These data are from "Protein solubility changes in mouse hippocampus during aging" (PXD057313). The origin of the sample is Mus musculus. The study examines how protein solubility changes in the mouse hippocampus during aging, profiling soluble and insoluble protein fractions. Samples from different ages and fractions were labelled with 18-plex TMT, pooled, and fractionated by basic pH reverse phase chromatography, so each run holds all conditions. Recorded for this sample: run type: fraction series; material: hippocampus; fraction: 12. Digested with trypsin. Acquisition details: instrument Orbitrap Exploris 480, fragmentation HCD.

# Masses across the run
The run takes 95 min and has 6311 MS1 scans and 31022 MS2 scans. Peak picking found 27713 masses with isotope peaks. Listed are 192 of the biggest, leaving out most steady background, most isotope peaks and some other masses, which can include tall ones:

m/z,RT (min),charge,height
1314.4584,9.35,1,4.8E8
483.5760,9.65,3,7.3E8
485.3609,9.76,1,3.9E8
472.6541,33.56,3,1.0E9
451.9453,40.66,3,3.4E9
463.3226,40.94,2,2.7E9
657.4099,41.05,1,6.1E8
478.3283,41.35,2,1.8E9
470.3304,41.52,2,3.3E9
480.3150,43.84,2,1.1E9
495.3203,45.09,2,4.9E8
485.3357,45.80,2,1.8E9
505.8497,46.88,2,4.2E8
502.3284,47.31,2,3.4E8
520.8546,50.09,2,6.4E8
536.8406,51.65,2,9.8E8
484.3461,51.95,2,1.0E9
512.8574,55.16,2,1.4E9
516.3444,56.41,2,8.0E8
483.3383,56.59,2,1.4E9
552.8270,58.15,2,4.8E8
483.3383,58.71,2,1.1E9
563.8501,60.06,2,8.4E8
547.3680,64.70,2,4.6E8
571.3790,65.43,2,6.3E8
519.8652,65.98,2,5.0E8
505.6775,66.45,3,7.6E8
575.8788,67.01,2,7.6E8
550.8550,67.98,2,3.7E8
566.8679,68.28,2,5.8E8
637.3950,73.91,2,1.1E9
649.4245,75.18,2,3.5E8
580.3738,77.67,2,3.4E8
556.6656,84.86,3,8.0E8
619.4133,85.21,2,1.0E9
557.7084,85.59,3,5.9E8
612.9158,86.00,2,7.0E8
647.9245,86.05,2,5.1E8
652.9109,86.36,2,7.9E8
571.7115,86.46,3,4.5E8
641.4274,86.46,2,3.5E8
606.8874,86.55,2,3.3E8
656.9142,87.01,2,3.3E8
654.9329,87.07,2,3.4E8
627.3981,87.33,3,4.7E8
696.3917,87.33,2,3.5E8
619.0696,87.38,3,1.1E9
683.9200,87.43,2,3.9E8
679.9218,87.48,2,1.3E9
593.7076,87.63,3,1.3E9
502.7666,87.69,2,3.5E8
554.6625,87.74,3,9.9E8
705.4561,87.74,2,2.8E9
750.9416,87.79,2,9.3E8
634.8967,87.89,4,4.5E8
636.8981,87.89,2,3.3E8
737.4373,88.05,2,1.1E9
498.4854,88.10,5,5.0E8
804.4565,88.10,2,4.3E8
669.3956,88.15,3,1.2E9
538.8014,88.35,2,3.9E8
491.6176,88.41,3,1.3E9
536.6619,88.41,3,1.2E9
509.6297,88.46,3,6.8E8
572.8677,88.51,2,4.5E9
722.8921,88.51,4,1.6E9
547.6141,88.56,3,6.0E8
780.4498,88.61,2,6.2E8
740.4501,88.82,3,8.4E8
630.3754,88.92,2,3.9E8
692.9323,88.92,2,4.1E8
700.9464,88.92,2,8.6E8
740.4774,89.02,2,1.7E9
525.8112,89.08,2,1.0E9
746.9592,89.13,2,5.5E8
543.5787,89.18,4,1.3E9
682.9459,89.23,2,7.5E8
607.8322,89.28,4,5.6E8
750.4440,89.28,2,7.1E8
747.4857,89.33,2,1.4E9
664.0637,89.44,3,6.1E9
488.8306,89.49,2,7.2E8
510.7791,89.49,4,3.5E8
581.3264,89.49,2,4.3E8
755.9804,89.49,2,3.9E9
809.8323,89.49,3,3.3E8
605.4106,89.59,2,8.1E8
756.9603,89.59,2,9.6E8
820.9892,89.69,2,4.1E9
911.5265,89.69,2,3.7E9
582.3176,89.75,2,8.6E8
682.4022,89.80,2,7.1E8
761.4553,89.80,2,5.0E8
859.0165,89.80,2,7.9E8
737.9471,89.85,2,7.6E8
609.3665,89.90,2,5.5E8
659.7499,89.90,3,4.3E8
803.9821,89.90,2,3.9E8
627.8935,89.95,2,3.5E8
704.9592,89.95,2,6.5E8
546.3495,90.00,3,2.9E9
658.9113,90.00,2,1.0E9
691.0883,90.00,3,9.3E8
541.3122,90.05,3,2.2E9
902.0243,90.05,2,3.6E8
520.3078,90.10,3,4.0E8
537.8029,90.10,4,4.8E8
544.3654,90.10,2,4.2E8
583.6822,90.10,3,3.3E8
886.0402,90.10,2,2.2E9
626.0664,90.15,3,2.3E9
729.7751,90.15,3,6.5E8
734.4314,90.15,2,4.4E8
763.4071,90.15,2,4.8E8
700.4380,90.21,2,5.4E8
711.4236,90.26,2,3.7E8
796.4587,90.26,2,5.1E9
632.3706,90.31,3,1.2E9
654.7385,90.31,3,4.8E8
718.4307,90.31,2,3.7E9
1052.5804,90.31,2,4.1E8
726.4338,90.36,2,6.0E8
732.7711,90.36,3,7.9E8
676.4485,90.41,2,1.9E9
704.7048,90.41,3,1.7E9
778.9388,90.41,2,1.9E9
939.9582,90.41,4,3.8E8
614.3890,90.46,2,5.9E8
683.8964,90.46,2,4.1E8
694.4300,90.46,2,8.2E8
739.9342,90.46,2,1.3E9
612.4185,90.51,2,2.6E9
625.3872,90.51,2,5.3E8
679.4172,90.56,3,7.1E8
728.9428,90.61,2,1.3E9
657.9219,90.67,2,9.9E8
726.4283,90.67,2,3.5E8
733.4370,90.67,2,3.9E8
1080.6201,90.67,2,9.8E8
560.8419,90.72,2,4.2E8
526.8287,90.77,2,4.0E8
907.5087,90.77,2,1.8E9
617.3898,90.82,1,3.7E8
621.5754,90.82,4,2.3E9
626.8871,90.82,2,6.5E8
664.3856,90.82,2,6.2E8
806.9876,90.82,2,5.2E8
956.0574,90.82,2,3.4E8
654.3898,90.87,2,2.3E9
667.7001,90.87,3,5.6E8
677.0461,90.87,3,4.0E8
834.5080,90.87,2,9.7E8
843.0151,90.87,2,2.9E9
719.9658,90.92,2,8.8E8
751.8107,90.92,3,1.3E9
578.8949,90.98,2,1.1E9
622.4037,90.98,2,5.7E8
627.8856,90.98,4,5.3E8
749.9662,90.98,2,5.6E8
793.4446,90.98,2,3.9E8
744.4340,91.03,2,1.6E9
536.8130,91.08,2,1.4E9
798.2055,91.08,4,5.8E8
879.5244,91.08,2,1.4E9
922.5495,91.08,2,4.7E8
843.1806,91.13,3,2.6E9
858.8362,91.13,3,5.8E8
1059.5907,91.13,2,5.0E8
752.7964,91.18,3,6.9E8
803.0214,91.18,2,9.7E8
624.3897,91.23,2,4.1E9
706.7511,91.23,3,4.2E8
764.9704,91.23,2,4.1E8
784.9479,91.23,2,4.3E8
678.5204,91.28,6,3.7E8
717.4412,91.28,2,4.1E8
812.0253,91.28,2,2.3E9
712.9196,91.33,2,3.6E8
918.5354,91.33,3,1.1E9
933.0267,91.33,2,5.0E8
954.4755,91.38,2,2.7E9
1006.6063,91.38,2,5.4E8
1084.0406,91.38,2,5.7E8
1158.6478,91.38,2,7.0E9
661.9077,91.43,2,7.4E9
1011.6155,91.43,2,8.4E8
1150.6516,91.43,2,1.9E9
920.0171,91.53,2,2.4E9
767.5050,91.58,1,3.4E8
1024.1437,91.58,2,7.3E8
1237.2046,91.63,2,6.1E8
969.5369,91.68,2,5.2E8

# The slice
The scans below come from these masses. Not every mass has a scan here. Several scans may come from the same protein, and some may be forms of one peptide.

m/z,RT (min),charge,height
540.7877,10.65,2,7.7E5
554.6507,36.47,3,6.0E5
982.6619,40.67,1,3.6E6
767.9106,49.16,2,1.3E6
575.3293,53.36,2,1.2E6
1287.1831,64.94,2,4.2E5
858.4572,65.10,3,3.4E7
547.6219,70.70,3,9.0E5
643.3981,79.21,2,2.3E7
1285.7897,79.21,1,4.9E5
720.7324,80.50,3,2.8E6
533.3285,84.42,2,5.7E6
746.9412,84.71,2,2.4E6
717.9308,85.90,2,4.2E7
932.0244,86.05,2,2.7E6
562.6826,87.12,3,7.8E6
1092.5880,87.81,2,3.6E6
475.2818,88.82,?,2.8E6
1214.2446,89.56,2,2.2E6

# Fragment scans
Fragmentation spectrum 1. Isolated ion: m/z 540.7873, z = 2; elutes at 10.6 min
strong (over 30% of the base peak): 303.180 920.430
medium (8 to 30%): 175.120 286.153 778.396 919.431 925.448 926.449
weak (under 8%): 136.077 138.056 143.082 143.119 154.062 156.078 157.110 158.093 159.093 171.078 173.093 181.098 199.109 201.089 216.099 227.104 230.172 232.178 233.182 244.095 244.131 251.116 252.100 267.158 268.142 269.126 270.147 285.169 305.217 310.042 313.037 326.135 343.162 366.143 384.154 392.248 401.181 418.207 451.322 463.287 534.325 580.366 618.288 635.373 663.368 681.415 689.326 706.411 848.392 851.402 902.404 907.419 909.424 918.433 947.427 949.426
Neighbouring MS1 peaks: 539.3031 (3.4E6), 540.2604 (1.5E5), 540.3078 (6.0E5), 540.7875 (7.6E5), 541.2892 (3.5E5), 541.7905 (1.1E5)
Ranked matches:
1) [+304.2071]-SAAEDQR, very strong, 98%
From: Protein phosphatase 1 regulatory inhibitor subunit 16B (Ppp1r16b, Q8VHQ3)
Fragment matches: 143.082 int AA | 157.110 y1-H2O | 158.093 y1-NH3 | 173.093 int AE-CO | 175.120 y1 | 201.089 int AE | 216.099 int DQ-CO | 244.095 int DQ | 285.169 y2-H2O | 286.153 y2-NH3 | 303.180 y2 | 305.217 whole tag | 392.248 b1 | 401.181 y3-NH3 | 418.207 y3 | 463.287 b2 | 534.325 b3 | 618.288 y5 | 635.373 a4 | 663.368 b4 | 689.326 y6 | 778.396 b5

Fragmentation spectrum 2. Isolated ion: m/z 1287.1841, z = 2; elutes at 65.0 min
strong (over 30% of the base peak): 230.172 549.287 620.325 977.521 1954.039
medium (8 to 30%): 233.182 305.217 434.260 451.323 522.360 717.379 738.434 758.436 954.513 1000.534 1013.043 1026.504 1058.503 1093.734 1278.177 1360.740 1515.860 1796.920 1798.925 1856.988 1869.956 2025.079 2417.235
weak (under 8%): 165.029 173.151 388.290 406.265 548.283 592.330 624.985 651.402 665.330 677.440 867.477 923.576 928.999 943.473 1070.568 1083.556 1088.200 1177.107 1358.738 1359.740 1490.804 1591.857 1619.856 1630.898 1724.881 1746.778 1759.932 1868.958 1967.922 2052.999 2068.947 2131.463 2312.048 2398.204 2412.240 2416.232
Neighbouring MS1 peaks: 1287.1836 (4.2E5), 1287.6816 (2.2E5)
Ranked matches:
1) [+304.2071]-EDAPPEDK[+304.2071]ESESEAK[+304.2071], very strong, 99%
From: Phosphatidate cytidylyltransferase 2 (Cds2, Q99L43)
Fragment matches: 305.217 whole tag | 406.265 a1 | 434.260 b1 | 451.323 y1 | 522.360 y2 | 549.287 b2 | 592.330 a3 | 620.325 b3 | 651.402 y3 | 717.379 b4 | 738.434 y4 | 758.436 y8^2+ | 867.477 y5 | 928.999 y11^2+ | 943.473 b6 | 954.513 y6 | 977.521 y12^2+ | 1000.534 int PPEDK[+304.2071]E | 1013.043 y13^2+ | 1026.504 b13^2+ | 1058.503 b7 | 1083.556 y7 | 1278.177 parent-H2O^2+ | 1490.804 b8 | 1515.860 y8 | 1591.857 a9 | 1619.856 b9 | 1630.898 y9 | 1759.932 y10 | 1856.988 y11 | 1954.039 y12 | 2025.079 y13

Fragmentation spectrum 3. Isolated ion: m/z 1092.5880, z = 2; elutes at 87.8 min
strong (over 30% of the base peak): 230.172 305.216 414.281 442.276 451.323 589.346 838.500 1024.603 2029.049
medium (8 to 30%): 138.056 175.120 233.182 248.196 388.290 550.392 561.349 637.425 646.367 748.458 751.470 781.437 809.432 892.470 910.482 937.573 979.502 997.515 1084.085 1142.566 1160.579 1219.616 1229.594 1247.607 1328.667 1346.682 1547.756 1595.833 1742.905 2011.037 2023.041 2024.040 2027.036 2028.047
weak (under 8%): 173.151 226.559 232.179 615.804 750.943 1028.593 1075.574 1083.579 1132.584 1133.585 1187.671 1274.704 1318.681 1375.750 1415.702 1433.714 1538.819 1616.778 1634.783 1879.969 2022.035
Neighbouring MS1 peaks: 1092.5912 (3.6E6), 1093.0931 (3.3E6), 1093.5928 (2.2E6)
Ranked matches:
1) [+304.2071]-HFGYTSYSVSNSVK[+304.2071], very strong, 99%
From: Cathepsin B (Ctsb, P10605)
Fragment matches: 305.216 whole tag | 414.281 a1 | 442.276 b1 | 451.323 y1 | 550.392 y2 | 561.349 a2 | 589.346 b2 | 637.425 y3 | 646.367 b3 | 751.470 y4 | 781.437 a4 | 809.432 b4 | 838.500 y5 | 892.470 b5-H2O | 910.482 b5 | 937.573 y6 | 979.502 b6-H2O | 997.515 b6 | 1024.603 y7 | 1083.579 parent-H2O^2+ | 1084.085 parent-NH3^2+ | 1132.584 a7 | 1133.585 a7 iso1 | 1142.566 b7-H2O | 1160.579 b7 | 1187.671 y8 | 1219.616 a8 | 1229.594 b8-H2O | 1247.607 b8 | 1274.704 y9 | 1318.681 a9 | 1328.667 b9-H2O | 1346.682 b9 | 1375.750 y10 | 1415.702 b10-H2O | 1433.714 b10 | 1538.819 y11 | 1547.756 b11 | 1595.833 y12 | 1616.778 b12-H2O | 1634.783 b12 | 1742.905 y13

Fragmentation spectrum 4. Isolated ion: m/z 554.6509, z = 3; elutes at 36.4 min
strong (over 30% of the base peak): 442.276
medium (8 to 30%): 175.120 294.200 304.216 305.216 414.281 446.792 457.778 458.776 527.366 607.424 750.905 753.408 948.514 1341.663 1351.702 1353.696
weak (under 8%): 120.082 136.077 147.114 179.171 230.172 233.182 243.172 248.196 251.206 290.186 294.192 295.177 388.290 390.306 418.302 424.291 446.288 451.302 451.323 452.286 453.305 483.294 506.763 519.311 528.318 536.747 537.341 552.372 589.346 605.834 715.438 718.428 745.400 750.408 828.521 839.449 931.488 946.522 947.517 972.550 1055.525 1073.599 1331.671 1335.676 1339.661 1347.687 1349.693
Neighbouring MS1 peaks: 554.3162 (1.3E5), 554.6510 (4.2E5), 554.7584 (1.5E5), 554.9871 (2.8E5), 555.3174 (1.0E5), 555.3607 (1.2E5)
Ranked matches:
1) [+304.2071]-FHTSYDK[+304.2071]R, strong, 95%
From: Phosphatidylinositol 5-phosphate 4-kinase type-2 alpha (Pip4k2a, O70172)
Fragment matches: 120.082 immonium F | 136.077 immonium Y | 175.120 y1 | 295.177 b2^2+ | 304.216 y2^2+ | 305.216 whole tag | 424.291 a1 | 452.286 b1 | 589.346 b2 | 605.834 y7^2+ | 607.424 y2 | 972.550 y5 | 1055.525 b6 | 1073.599 y6

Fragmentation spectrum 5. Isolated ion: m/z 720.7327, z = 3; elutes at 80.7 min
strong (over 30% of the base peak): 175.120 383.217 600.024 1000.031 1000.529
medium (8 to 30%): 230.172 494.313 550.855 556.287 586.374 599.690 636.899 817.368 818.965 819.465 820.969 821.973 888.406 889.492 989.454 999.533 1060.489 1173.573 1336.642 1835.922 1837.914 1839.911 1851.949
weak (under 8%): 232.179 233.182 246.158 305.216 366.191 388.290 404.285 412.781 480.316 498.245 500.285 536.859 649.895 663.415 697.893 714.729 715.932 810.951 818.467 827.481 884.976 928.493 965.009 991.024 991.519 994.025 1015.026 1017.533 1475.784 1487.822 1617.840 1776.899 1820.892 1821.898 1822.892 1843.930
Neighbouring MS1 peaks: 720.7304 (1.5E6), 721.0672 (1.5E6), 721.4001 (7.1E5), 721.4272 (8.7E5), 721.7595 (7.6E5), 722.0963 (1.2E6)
Ranked matches:
1) [+304.2071]-SK[+304.2071]YLATASTMDHAR, very strong, 99%
From: Isoform 4 of Myelin basic protein (Mbp, P04370-4) (or a close relative)
Fragment matches: 175.120 y1 | 246.158 y2 | 305.216 whole tag | 366.191 y3-NH3 | 383.217 y3 | 412.781 b2^2+ | 494.313 b3^2+ | 498.245 y4 | 550.855 b4^2+ | 586.374 b5^2+ | 636.899 b6^2+ | 663.415 b7-H2O^2+ | 714.729 parent-H2O^3+ | 715.932 b8^2+ | 817.368 y7 | 884.976 y13^2+ | 888.406 y8 | 889.492 b11^2+ | 989.454 y9 | 1060.489 y10 | 1173.573 y11 | 1336.642 y12

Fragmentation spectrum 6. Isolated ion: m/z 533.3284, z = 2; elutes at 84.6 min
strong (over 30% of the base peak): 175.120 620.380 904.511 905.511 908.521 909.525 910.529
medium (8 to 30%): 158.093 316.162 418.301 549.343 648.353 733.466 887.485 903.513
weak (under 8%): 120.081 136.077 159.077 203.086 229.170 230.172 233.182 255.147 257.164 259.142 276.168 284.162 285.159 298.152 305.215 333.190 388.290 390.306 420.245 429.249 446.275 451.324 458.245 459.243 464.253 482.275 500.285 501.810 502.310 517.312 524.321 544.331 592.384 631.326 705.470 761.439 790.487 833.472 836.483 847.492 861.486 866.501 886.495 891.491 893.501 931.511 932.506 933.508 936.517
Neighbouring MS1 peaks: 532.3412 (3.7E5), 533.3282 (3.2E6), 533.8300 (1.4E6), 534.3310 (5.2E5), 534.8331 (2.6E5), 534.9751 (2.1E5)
Ranked matches:
1) [+304.2071]-IMAIGTR, very strong, 99%
From: Lethal(2) giant larvae protein homolog 1 (Llgl1, Q80Y17)
Fragment matches: 158.093 y1-NH3 | 175.120 y1 | 259.142 y2-NH3 | 276.168 y2 | 305.215 whole tag | 316.162 y3-NH3 | 333.190 y3 | 390.306 a1 | 418.301 b1 | 429.249 y4-NH3 | 446.275 y4 | 500.285 y5-NH3 | 517.312 y5 | 524.321 parent-H2O^2+ | 549.343 b2 | 592.384 a3 | 620.380 b3 | 631.326 y6-NH3 | 648.353 y6 | 705.470 a4 | 733.466 b4 | 790.487 b5

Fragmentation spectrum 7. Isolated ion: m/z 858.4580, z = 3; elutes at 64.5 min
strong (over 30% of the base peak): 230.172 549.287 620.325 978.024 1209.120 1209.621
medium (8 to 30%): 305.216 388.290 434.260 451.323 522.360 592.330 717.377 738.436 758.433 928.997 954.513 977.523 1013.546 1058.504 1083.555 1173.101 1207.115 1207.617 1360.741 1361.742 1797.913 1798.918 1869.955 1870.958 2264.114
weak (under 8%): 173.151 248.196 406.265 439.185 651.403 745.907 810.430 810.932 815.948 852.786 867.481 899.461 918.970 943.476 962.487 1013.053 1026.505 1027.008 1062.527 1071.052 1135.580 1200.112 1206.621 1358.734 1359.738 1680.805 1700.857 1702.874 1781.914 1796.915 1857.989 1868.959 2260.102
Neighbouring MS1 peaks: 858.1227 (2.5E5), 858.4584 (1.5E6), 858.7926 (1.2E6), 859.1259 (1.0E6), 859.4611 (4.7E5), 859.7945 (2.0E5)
Same neutral mass as scan 2, at another charge. Recurring here: that scan's y3, y4, y5, y6, y7, y8^2+, y11^2+ and y12^2+.
Ranked matches:
1) [+304.2071]-EDAPPEDK[+304.2071]ESESEAK[+304.2071], very strong, 99%
From: Phosphatidate cytidylyltransferase 2 (Cds2, Q99L43)
Fragment matches: 305.216 whole tag | 406.265 a1 | 434.260 b1 | 439.185 int PPED | 451.323 y1 | 522.360 y2 | 549.287 b2 | 592.330 a3 | 620.325 b3 | 651.403 y3 | 717.377 b4 | 738.436 y4 | 745.907 b8^2+ | 758.433 y8^2+ | 810.430 b9^2+ | 810.932 b9^2+ iso1 | 815.948 y9^2+ | 852.786 parent-NH3^3+ | 867.481 y5 | 928.997 y11^2+ | 943.476 b6 | 954.513 y6 | 977.523 y12^2+ | 978.024 y12^2+ iso1 | 1026.505 b13^2+ | 1027.008 b13^2+ iso1 | 1058.504 b7 | 1083.555 y7

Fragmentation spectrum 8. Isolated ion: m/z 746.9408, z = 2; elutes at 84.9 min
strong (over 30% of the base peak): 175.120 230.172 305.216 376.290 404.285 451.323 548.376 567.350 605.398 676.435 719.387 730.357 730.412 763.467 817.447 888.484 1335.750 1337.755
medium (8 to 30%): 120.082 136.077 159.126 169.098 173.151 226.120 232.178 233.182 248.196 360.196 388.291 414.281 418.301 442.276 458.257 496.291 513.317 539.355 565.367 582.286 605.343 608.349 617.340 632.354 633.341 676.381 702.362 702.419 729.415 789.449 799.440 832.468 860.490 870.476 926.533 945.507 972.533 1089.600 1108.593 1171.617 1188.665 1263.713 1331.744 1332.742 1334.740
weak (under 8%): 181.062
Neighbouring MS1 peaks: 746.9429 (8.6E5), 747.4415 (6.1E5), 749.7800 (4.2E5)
Ranked matches:
1) [+304.2071]-VYYSAGPK[+304.2071], very strong, 99%
From: Protein SCO2 homolog, mitochondrial (Sco2, Q8VCL2)
Fragment matches: 136.077 immonium Y | 226.120 int AGP | 305.216 whole tag | 376.290 a1 | 404.285 b1 | 451.323 y1 | 539.355 a2 | 548.376 y2 | 567.350 b2 | 605.398 y3 | 676.435 y4 | 702.419 a3 | 730.412 b3 | 763.467 y5 | 789.449 a4 | 799.440 b4-H2O | 817.447 b4 | 860.490 a5 | 870.476 b5-H2O | 888.484 b5 | 926.533 y6 | 945.507 b6 | 1089.600 y7

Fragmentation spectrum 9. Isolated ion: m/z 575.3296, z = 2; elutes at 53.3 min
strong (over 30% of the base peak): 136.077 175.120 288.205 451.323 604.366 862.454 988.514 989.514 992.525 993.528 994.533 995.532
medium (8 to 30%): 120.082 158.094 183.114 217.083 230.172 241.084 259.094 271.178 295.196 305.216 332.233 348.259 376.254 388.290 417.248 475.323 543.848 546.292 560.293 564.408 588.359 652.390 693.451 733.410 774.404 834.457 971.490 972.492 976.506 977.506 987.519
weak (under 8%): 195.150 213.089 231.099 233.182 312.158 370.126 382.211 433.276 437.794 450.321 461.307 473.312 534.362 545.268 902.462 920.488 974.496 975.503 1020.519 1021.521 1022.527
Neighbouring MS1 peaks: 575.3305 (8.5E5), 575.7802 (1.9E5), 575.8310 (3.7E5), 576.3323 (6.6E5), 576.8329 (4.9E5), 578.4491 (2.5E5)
Ranked matches:
1) [+304.2071]-AVEEELR, strong, 85%
From: Matrilin-1 (Matn1, P51942) (or a close relative)
Fragment matches: 158.094 y1-NH3 | 175.120 y1 | 271.178 y2-NH3 | 288.205 y2 | 305.216 whole tag | 348.259 a1 | 376.254 b1 | 417.248 y3 | 475.323 b2 | 546.292 y4 | 604.366 b3 | 733.410 b4 | 774.404 y6 | 834.457 a5 | 862.454 b5

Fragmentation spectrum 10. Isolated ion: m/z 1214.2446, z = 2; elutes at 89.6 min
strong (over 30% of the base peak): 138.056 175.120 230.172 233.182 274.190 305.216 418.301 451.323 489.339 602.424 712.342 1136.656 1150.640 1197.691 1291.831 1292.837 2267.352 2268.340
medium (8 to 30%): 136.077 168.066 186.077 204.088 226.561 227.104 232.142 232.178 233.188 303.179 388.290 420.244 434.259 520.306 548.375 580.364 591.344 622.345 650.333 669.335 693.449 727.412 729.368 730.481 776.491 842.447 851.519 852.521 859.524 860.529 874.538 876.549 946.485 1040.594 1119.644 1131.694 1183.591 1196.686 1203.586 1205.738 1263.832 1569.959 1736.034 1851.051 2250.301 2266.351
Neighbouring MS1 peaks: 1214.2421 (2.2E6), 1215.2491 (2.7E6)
Ranked matches:
1) [+304.2071]-LALQEK[+304.2071]PSTGTLEK[+304.2071], very strong, 99%
From: Glypican-1 (Gpc1, Q9QZF2)
Fragment matches: 305.216 whole tag | 418.301 b1 | 451.323 y1 | 489.339 b2 | 520.306 y7^2+ | 580.364 y2 | 602.424 b3 | 693.449 y3 | 730.481 b4 | 776.491 y4-H2O | 851.519 y5 | 859.524 b5 | 1136.656 y8 | 1205.738 parent-NH3^2+ | 1263.832 a6 | 1291.831 b6 | 1292.837 b6 iso1

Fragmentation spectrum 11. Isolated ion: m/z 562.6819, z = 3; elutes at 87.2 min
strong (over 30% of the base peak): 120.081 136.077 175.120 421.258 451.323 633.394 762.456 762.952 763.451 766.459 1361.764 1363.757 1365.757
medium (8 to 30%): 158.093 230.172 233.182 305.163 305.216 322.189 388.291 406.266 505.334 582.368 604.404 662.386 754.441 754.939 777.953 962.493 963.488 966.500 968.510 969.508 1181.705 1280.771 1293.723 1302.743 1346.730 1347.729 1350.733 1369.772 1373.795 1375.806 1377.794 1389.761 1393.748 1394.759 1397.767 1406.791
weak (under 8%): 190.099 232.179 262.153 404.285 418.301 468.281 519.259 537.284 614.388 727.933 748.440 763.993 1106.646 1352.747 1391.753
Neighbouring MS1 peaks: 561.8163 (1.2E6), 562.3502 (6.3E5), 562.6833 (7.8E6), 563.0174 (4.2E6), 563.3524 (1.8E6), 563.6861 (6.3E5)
Ranked matches:
1) [+304.2071]-TVVNK[+304.2071]DVFR, very strong, 99%
From: Large ribosomal subunit protein eL27 (Rpl27, P61358)
Fragment matches: 120.081 immonium F | 158.093 y1-NH3 | 175.120 y1 | 305.163 y2-NH3 | 305.216 whole tag | 322.189 y2 | 406.266 b1 | 421.258 y3 | 505.334 b2 | 519.259 y4-NH3 | 604.404 b3 | 633.394 b6^2+ | 662.386 int NK[+304.2071]D | 1181.705 y7 | 1280.771 y8

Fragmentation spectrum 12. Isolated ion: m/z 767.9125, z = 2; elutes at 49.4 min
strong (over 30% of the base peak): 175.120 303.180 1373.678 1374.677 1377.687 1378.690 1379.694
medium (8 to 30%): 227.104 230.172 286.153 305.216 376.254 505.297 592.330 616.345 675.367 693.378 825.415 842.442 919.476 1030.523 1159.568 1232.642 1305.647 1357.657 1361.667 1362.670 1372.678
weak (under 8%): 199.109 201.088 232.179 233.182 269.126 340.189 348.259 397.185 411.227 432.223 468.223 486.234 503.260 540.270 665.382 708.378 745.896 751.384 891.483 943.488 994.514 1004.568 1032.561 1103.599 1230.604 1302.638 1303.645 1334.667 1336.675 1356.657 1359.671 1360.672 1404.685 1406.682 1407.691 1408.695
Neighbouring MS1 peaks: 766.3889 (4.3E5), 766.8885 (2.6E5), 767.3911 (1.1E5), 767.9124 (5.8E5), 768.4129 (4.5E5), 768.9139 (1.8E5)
Ranked matches:
1) [+304.2071]-AESTPEIAEQR, very strong, 99%
From: COP9 signalosome complex subunit 1 (Gps1, Q99LD4)
Fragment matches: 175.120 y1 | 286.153 y2-NH3 | 303.180 y2 | 305.216 whole tag | 340.189 int PEI | 348.259 a1 | 376.254 b1 | 411.227 int PEIA | 432.223 y3 | 486.234 y4-NH3 | 503.260 y4 | 505.297 b2 | 540.270 int PEIAE | 592.330 b3 | 616.345 y5 | 665.382 a4 | 675.367 b4-H2O | 693.378 b4 | 825.415 y7-NH3 | 842.442 y7 | 891.483 a6 | 919.476 b6 | 943.488 y8 | 1004.568 a7 | 1030.523 y9 | 1032.561 b7 | 1103.599 b8 | 1159.568 y10 | 1232.642 b9

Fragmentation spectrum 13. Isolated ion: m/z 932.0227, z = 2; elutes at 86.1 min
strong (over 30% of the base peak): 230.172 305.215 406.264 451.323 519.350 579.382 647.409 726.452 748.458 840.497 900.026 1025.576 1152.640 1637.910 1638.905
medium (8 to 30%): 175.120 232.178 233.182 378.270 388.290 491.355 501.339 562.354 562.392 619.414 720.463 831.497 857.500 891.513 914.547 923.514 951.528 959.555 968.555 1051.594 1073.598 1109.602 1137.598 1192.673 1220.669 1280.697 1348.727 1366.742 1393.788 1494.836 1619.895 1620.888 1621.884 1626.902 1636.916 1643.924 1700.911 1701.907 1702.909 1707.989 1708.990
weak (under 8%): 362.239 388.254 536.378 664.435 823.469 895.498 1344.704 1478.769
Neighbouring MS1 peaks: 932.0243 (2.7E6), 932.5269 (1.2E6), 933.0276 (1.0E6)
Ranked matches:
1) [+304.2071]-TLQTM[+15.9949]QNFQK[+304.2071], very strong, 99%
From: Charged multivesicular body protein 2b (Chmp2b, Q8BJF9)
Fragment matches: 305.215 whole tag | 378.270 a1 | 406.264 b1 | 451.323 y1 | 491.355 a2 | 501.339 b2-H2O | 519.350 b2 | 562.354 y2-NH3 | 579.382 y2 | 619.414 a3 | 647.409 b3 | 720.463 a4 | 726.452 y3 | 748.458 b4 | 823.469 y4-NH3 | 831.497 b5-CH4SO | 840.497 y4 | 895.498 b5 | 900.026 parent-CH4SO^2+ | 923.514 parent-NH3^2+ | 951.528 y5-NH3 | 959.555 b6-CH4SO | 968.555 y5 | 1051.594 y6-CH4SO | 1073.598 b7-CH4SO | 1109.602 a7 | 1137.598 b7 | 1152.640 y7-CH4SO | 1220.669 b8-CH4SO | 1280.697 y8-CH4SO | 1344.704 y8 | 1348.727 b9-CH4SO | 1393.788 y9-CH4SO

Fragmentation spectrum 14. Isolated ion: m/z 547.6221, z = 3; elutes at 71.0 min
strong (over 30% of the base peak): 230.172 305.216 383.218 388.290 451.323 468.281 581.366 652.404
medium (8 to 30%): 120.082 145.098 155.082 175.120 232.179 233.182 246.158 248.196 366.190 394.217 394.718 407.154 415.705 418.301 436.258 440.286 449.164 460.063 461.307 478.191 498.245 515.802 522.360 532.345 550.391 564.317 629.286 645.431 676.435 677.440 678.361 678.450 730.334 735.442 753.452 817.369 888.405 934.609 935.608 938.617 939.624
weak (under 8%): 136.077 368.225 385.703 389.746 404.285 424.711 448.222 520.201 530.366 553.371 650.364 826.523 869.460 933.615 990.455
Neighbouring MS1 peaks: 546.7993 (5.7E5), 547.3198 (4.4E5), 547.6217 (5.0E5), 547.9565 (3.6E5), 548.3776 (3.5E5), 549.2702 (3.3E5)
Against scan 5, this peptide measures about 519.33 Da lighter. Recurring here: that scan's y1, y2, y3, y4, y7 and y8.
Ranked matches:
1) [+304.2071]-YLATASTMDHAR, very strong, 99%
From: Isoform 4 of Myelin basic protein (Mbp, P04370-4) (or a close relative)
Fragment matches: 136.077 immonium Y | 175.120 y1 | 246.158 y2 | 305.216 whole tag | 366.190 y3-NH3 | 383.218 y3 | 440.286 a1 | 468.281 b1 | 498.245 y4 | 553.371 a2 | 581.366 b2 | 629.286 y5 | 652.404 b3 | 730.334 y6 | 735.442 b4-H2O | 753.452 b4 | 817.369 y7 | 888.405 y8

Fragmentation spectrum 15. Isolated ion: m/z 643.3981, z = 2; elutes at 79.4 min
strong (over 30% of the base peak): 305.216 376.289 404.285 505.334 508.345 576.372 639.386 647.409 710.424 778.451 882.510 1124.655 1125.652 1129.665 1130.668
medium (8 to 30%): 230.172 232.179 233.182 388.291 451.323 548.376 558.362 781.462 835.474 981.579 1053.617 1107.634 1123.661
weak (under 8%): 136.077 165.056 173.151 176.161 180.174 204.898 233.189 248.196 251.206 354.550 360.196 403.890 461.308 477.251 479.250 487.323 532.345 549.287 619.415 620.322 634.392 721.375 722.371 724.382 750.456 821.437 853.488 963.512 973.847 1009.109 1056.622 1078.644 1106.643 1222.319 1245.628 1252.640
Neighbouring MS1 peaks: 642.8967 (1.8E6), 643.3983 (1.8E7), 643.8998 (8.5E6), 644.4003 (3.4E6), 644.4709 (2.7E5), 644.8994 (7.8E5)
Ranked matches:
1) [+304.2071]-VTAAMGK[+304.2071], very strong, 99%
From: Large ribosomal subunit protein eL27 (Rpl27, P61358)
Fragment matches: 305.216 whole tag | 376.289 a1 | 404.285 b1 | 451.323 y1 | 487.323 b2-H2O | 505.334 b2 | 508.345 y2 | 548.376 a3 | 558.362 b3-H2O | 576.372 b3 | 619.415 a4 | 634.392 parent-H2O^2+ | 639.386 y3 | 647.409 b4 | 710.424 y4 | 750.456 a5 | 778.451 b5 | 781.462 y5 | 835.474 b6 | 882.510 y6

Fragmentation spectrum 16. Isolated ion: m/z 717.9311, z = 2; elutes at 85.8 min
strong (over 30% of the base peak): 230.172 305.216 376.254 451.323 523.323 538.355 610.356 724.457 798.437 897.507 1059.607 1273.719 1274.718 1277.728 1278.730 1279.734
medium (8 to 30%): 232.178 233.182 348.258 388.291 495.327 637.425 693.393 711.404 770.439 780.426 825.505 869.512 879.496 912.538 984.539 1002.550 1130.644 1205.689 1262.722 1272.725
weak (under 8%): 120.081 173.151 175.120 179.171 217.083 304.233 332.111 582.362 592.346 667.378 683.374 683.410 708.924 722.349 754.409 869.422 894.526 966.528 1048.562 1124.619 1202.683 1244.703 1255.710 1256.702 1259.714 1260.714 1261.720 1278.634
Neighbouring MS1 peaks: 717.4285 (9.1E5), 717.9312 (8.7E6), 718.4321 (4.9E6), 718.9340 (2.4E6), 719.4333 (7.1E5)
Ranked matches:
1) [+304.2071]-AFSTSVSK[+304.2071], very strong, 99%
From: Phenylalanine--tRNA ligase alpha subunit (Farsa, Q8C0C7)
Fragment matches: 120.081 immonium F | 305.216 whole tag | 348.258 a1 | 376.254 b1 | 451.323 y1 | 495.327 a2 | 523.323 b2 | 538.355 y2 | 582.362 a3 | 592.346 b3-H2O | 610.356 b3 | 637.425 y3 | 683.410 a4 | 693.393 b4-H2O | 708.924 parent-H2O^2+ | 711.404 b4 | 724.457 y4 | 770.439 a5 | 780.426 b5-H2O | 798.437 b5 | 825.505 y5 | 869.512 a6 | 879.496 b6-H2O | 894.526 y6-H2O | 897.507 b6 | 912.538 y6 | 966.528 b7-H2O | 984.539 b7 | 1059.607 y7

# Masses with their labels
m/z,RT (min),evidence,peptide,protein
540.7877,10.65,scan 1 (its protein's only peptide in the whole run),[+304.2071]-SAAEDQR,Ppp1r16b (rests on one peptide)
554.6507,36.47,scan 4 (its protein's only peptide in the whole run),[+304.2071]-FHTSYDK[+304.2071]R,Pip4k2a (rests on one peptide)
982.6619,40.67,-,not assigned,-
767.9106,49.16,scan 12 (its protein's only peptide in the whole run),[+304.2071]-AESTPEIAEQR,Gps1 (rests on one peptide)
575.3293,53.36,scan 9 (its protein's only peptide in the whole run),[+304.2071]-AVEEELR,Matn1 (or a close relative) (rests on one peptide)
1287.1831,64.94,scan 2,[+304.2071]-EDAPPEDK[+304.2071]ESESEAK[+304.2071],Cds2
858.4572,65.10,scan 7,[+304.2071]-EDAPPEDK[+304.2071]ESESEAK[+304.2071],Cds2
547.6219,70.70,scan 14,[+304.2071]-YLATASTMDHAR,Mbp (or a close relative)
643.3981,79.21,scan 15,[+304.2071]-VTAAMGK[+304.2071],Rpl27
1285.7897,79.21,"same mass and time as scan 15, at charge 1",[+304.2071]-VTAAMGK[+304.2071],Rpl27
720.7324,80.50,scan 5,[+304.2071]-SK[+304.2071]YLATASTMDHAR,Mbp (or a close relative)
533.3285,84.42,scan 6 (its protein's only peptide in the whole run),[+304.2071]-IMAIGTR,Llgl1 (rests on one peptide)
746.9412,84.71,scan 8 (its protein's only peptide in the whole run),[+304.2071]-VYYSAGPK[+304.2071],Sco2 (rests on one peptide)
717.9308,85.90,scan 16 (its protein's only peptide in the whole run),[+304.2071]-AFSTSVSK[+304.2071],Farsa (rests on one peptide)
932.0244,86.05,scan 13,[+304.2071]-TLQTM[+15.9949]QNFQK[+304.2071],Chmp2b
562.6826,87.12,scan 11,[+304.2071]-TVVNK[+304.2071]DVFR,Rpl27
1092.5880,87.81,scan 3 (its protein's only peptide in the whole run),[+304.2071]-HFGYTSYSVSNSVK[+304.2071],Ctsb (rests on one peptide)
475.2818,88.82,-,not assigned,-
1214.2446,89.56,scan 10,[+304.2071]-LALQEK[+304.2071]PSTGTLEK[+304.2071],Gpc1

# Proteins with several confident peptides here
- Scans 5 and 14: 2 peptides of Isoform 4 of Myelin basic protein (Mbp, P04370-4). These scans cover residues 11-24 of its 195 residues. Each could also come from a close relative.
- Scans 11 and 15: 2 peptides of Large ribosomal subunit protein eL27 (Rpl27, P61358). These scans cover residues 53-59 and 94-102 of its 136 residues.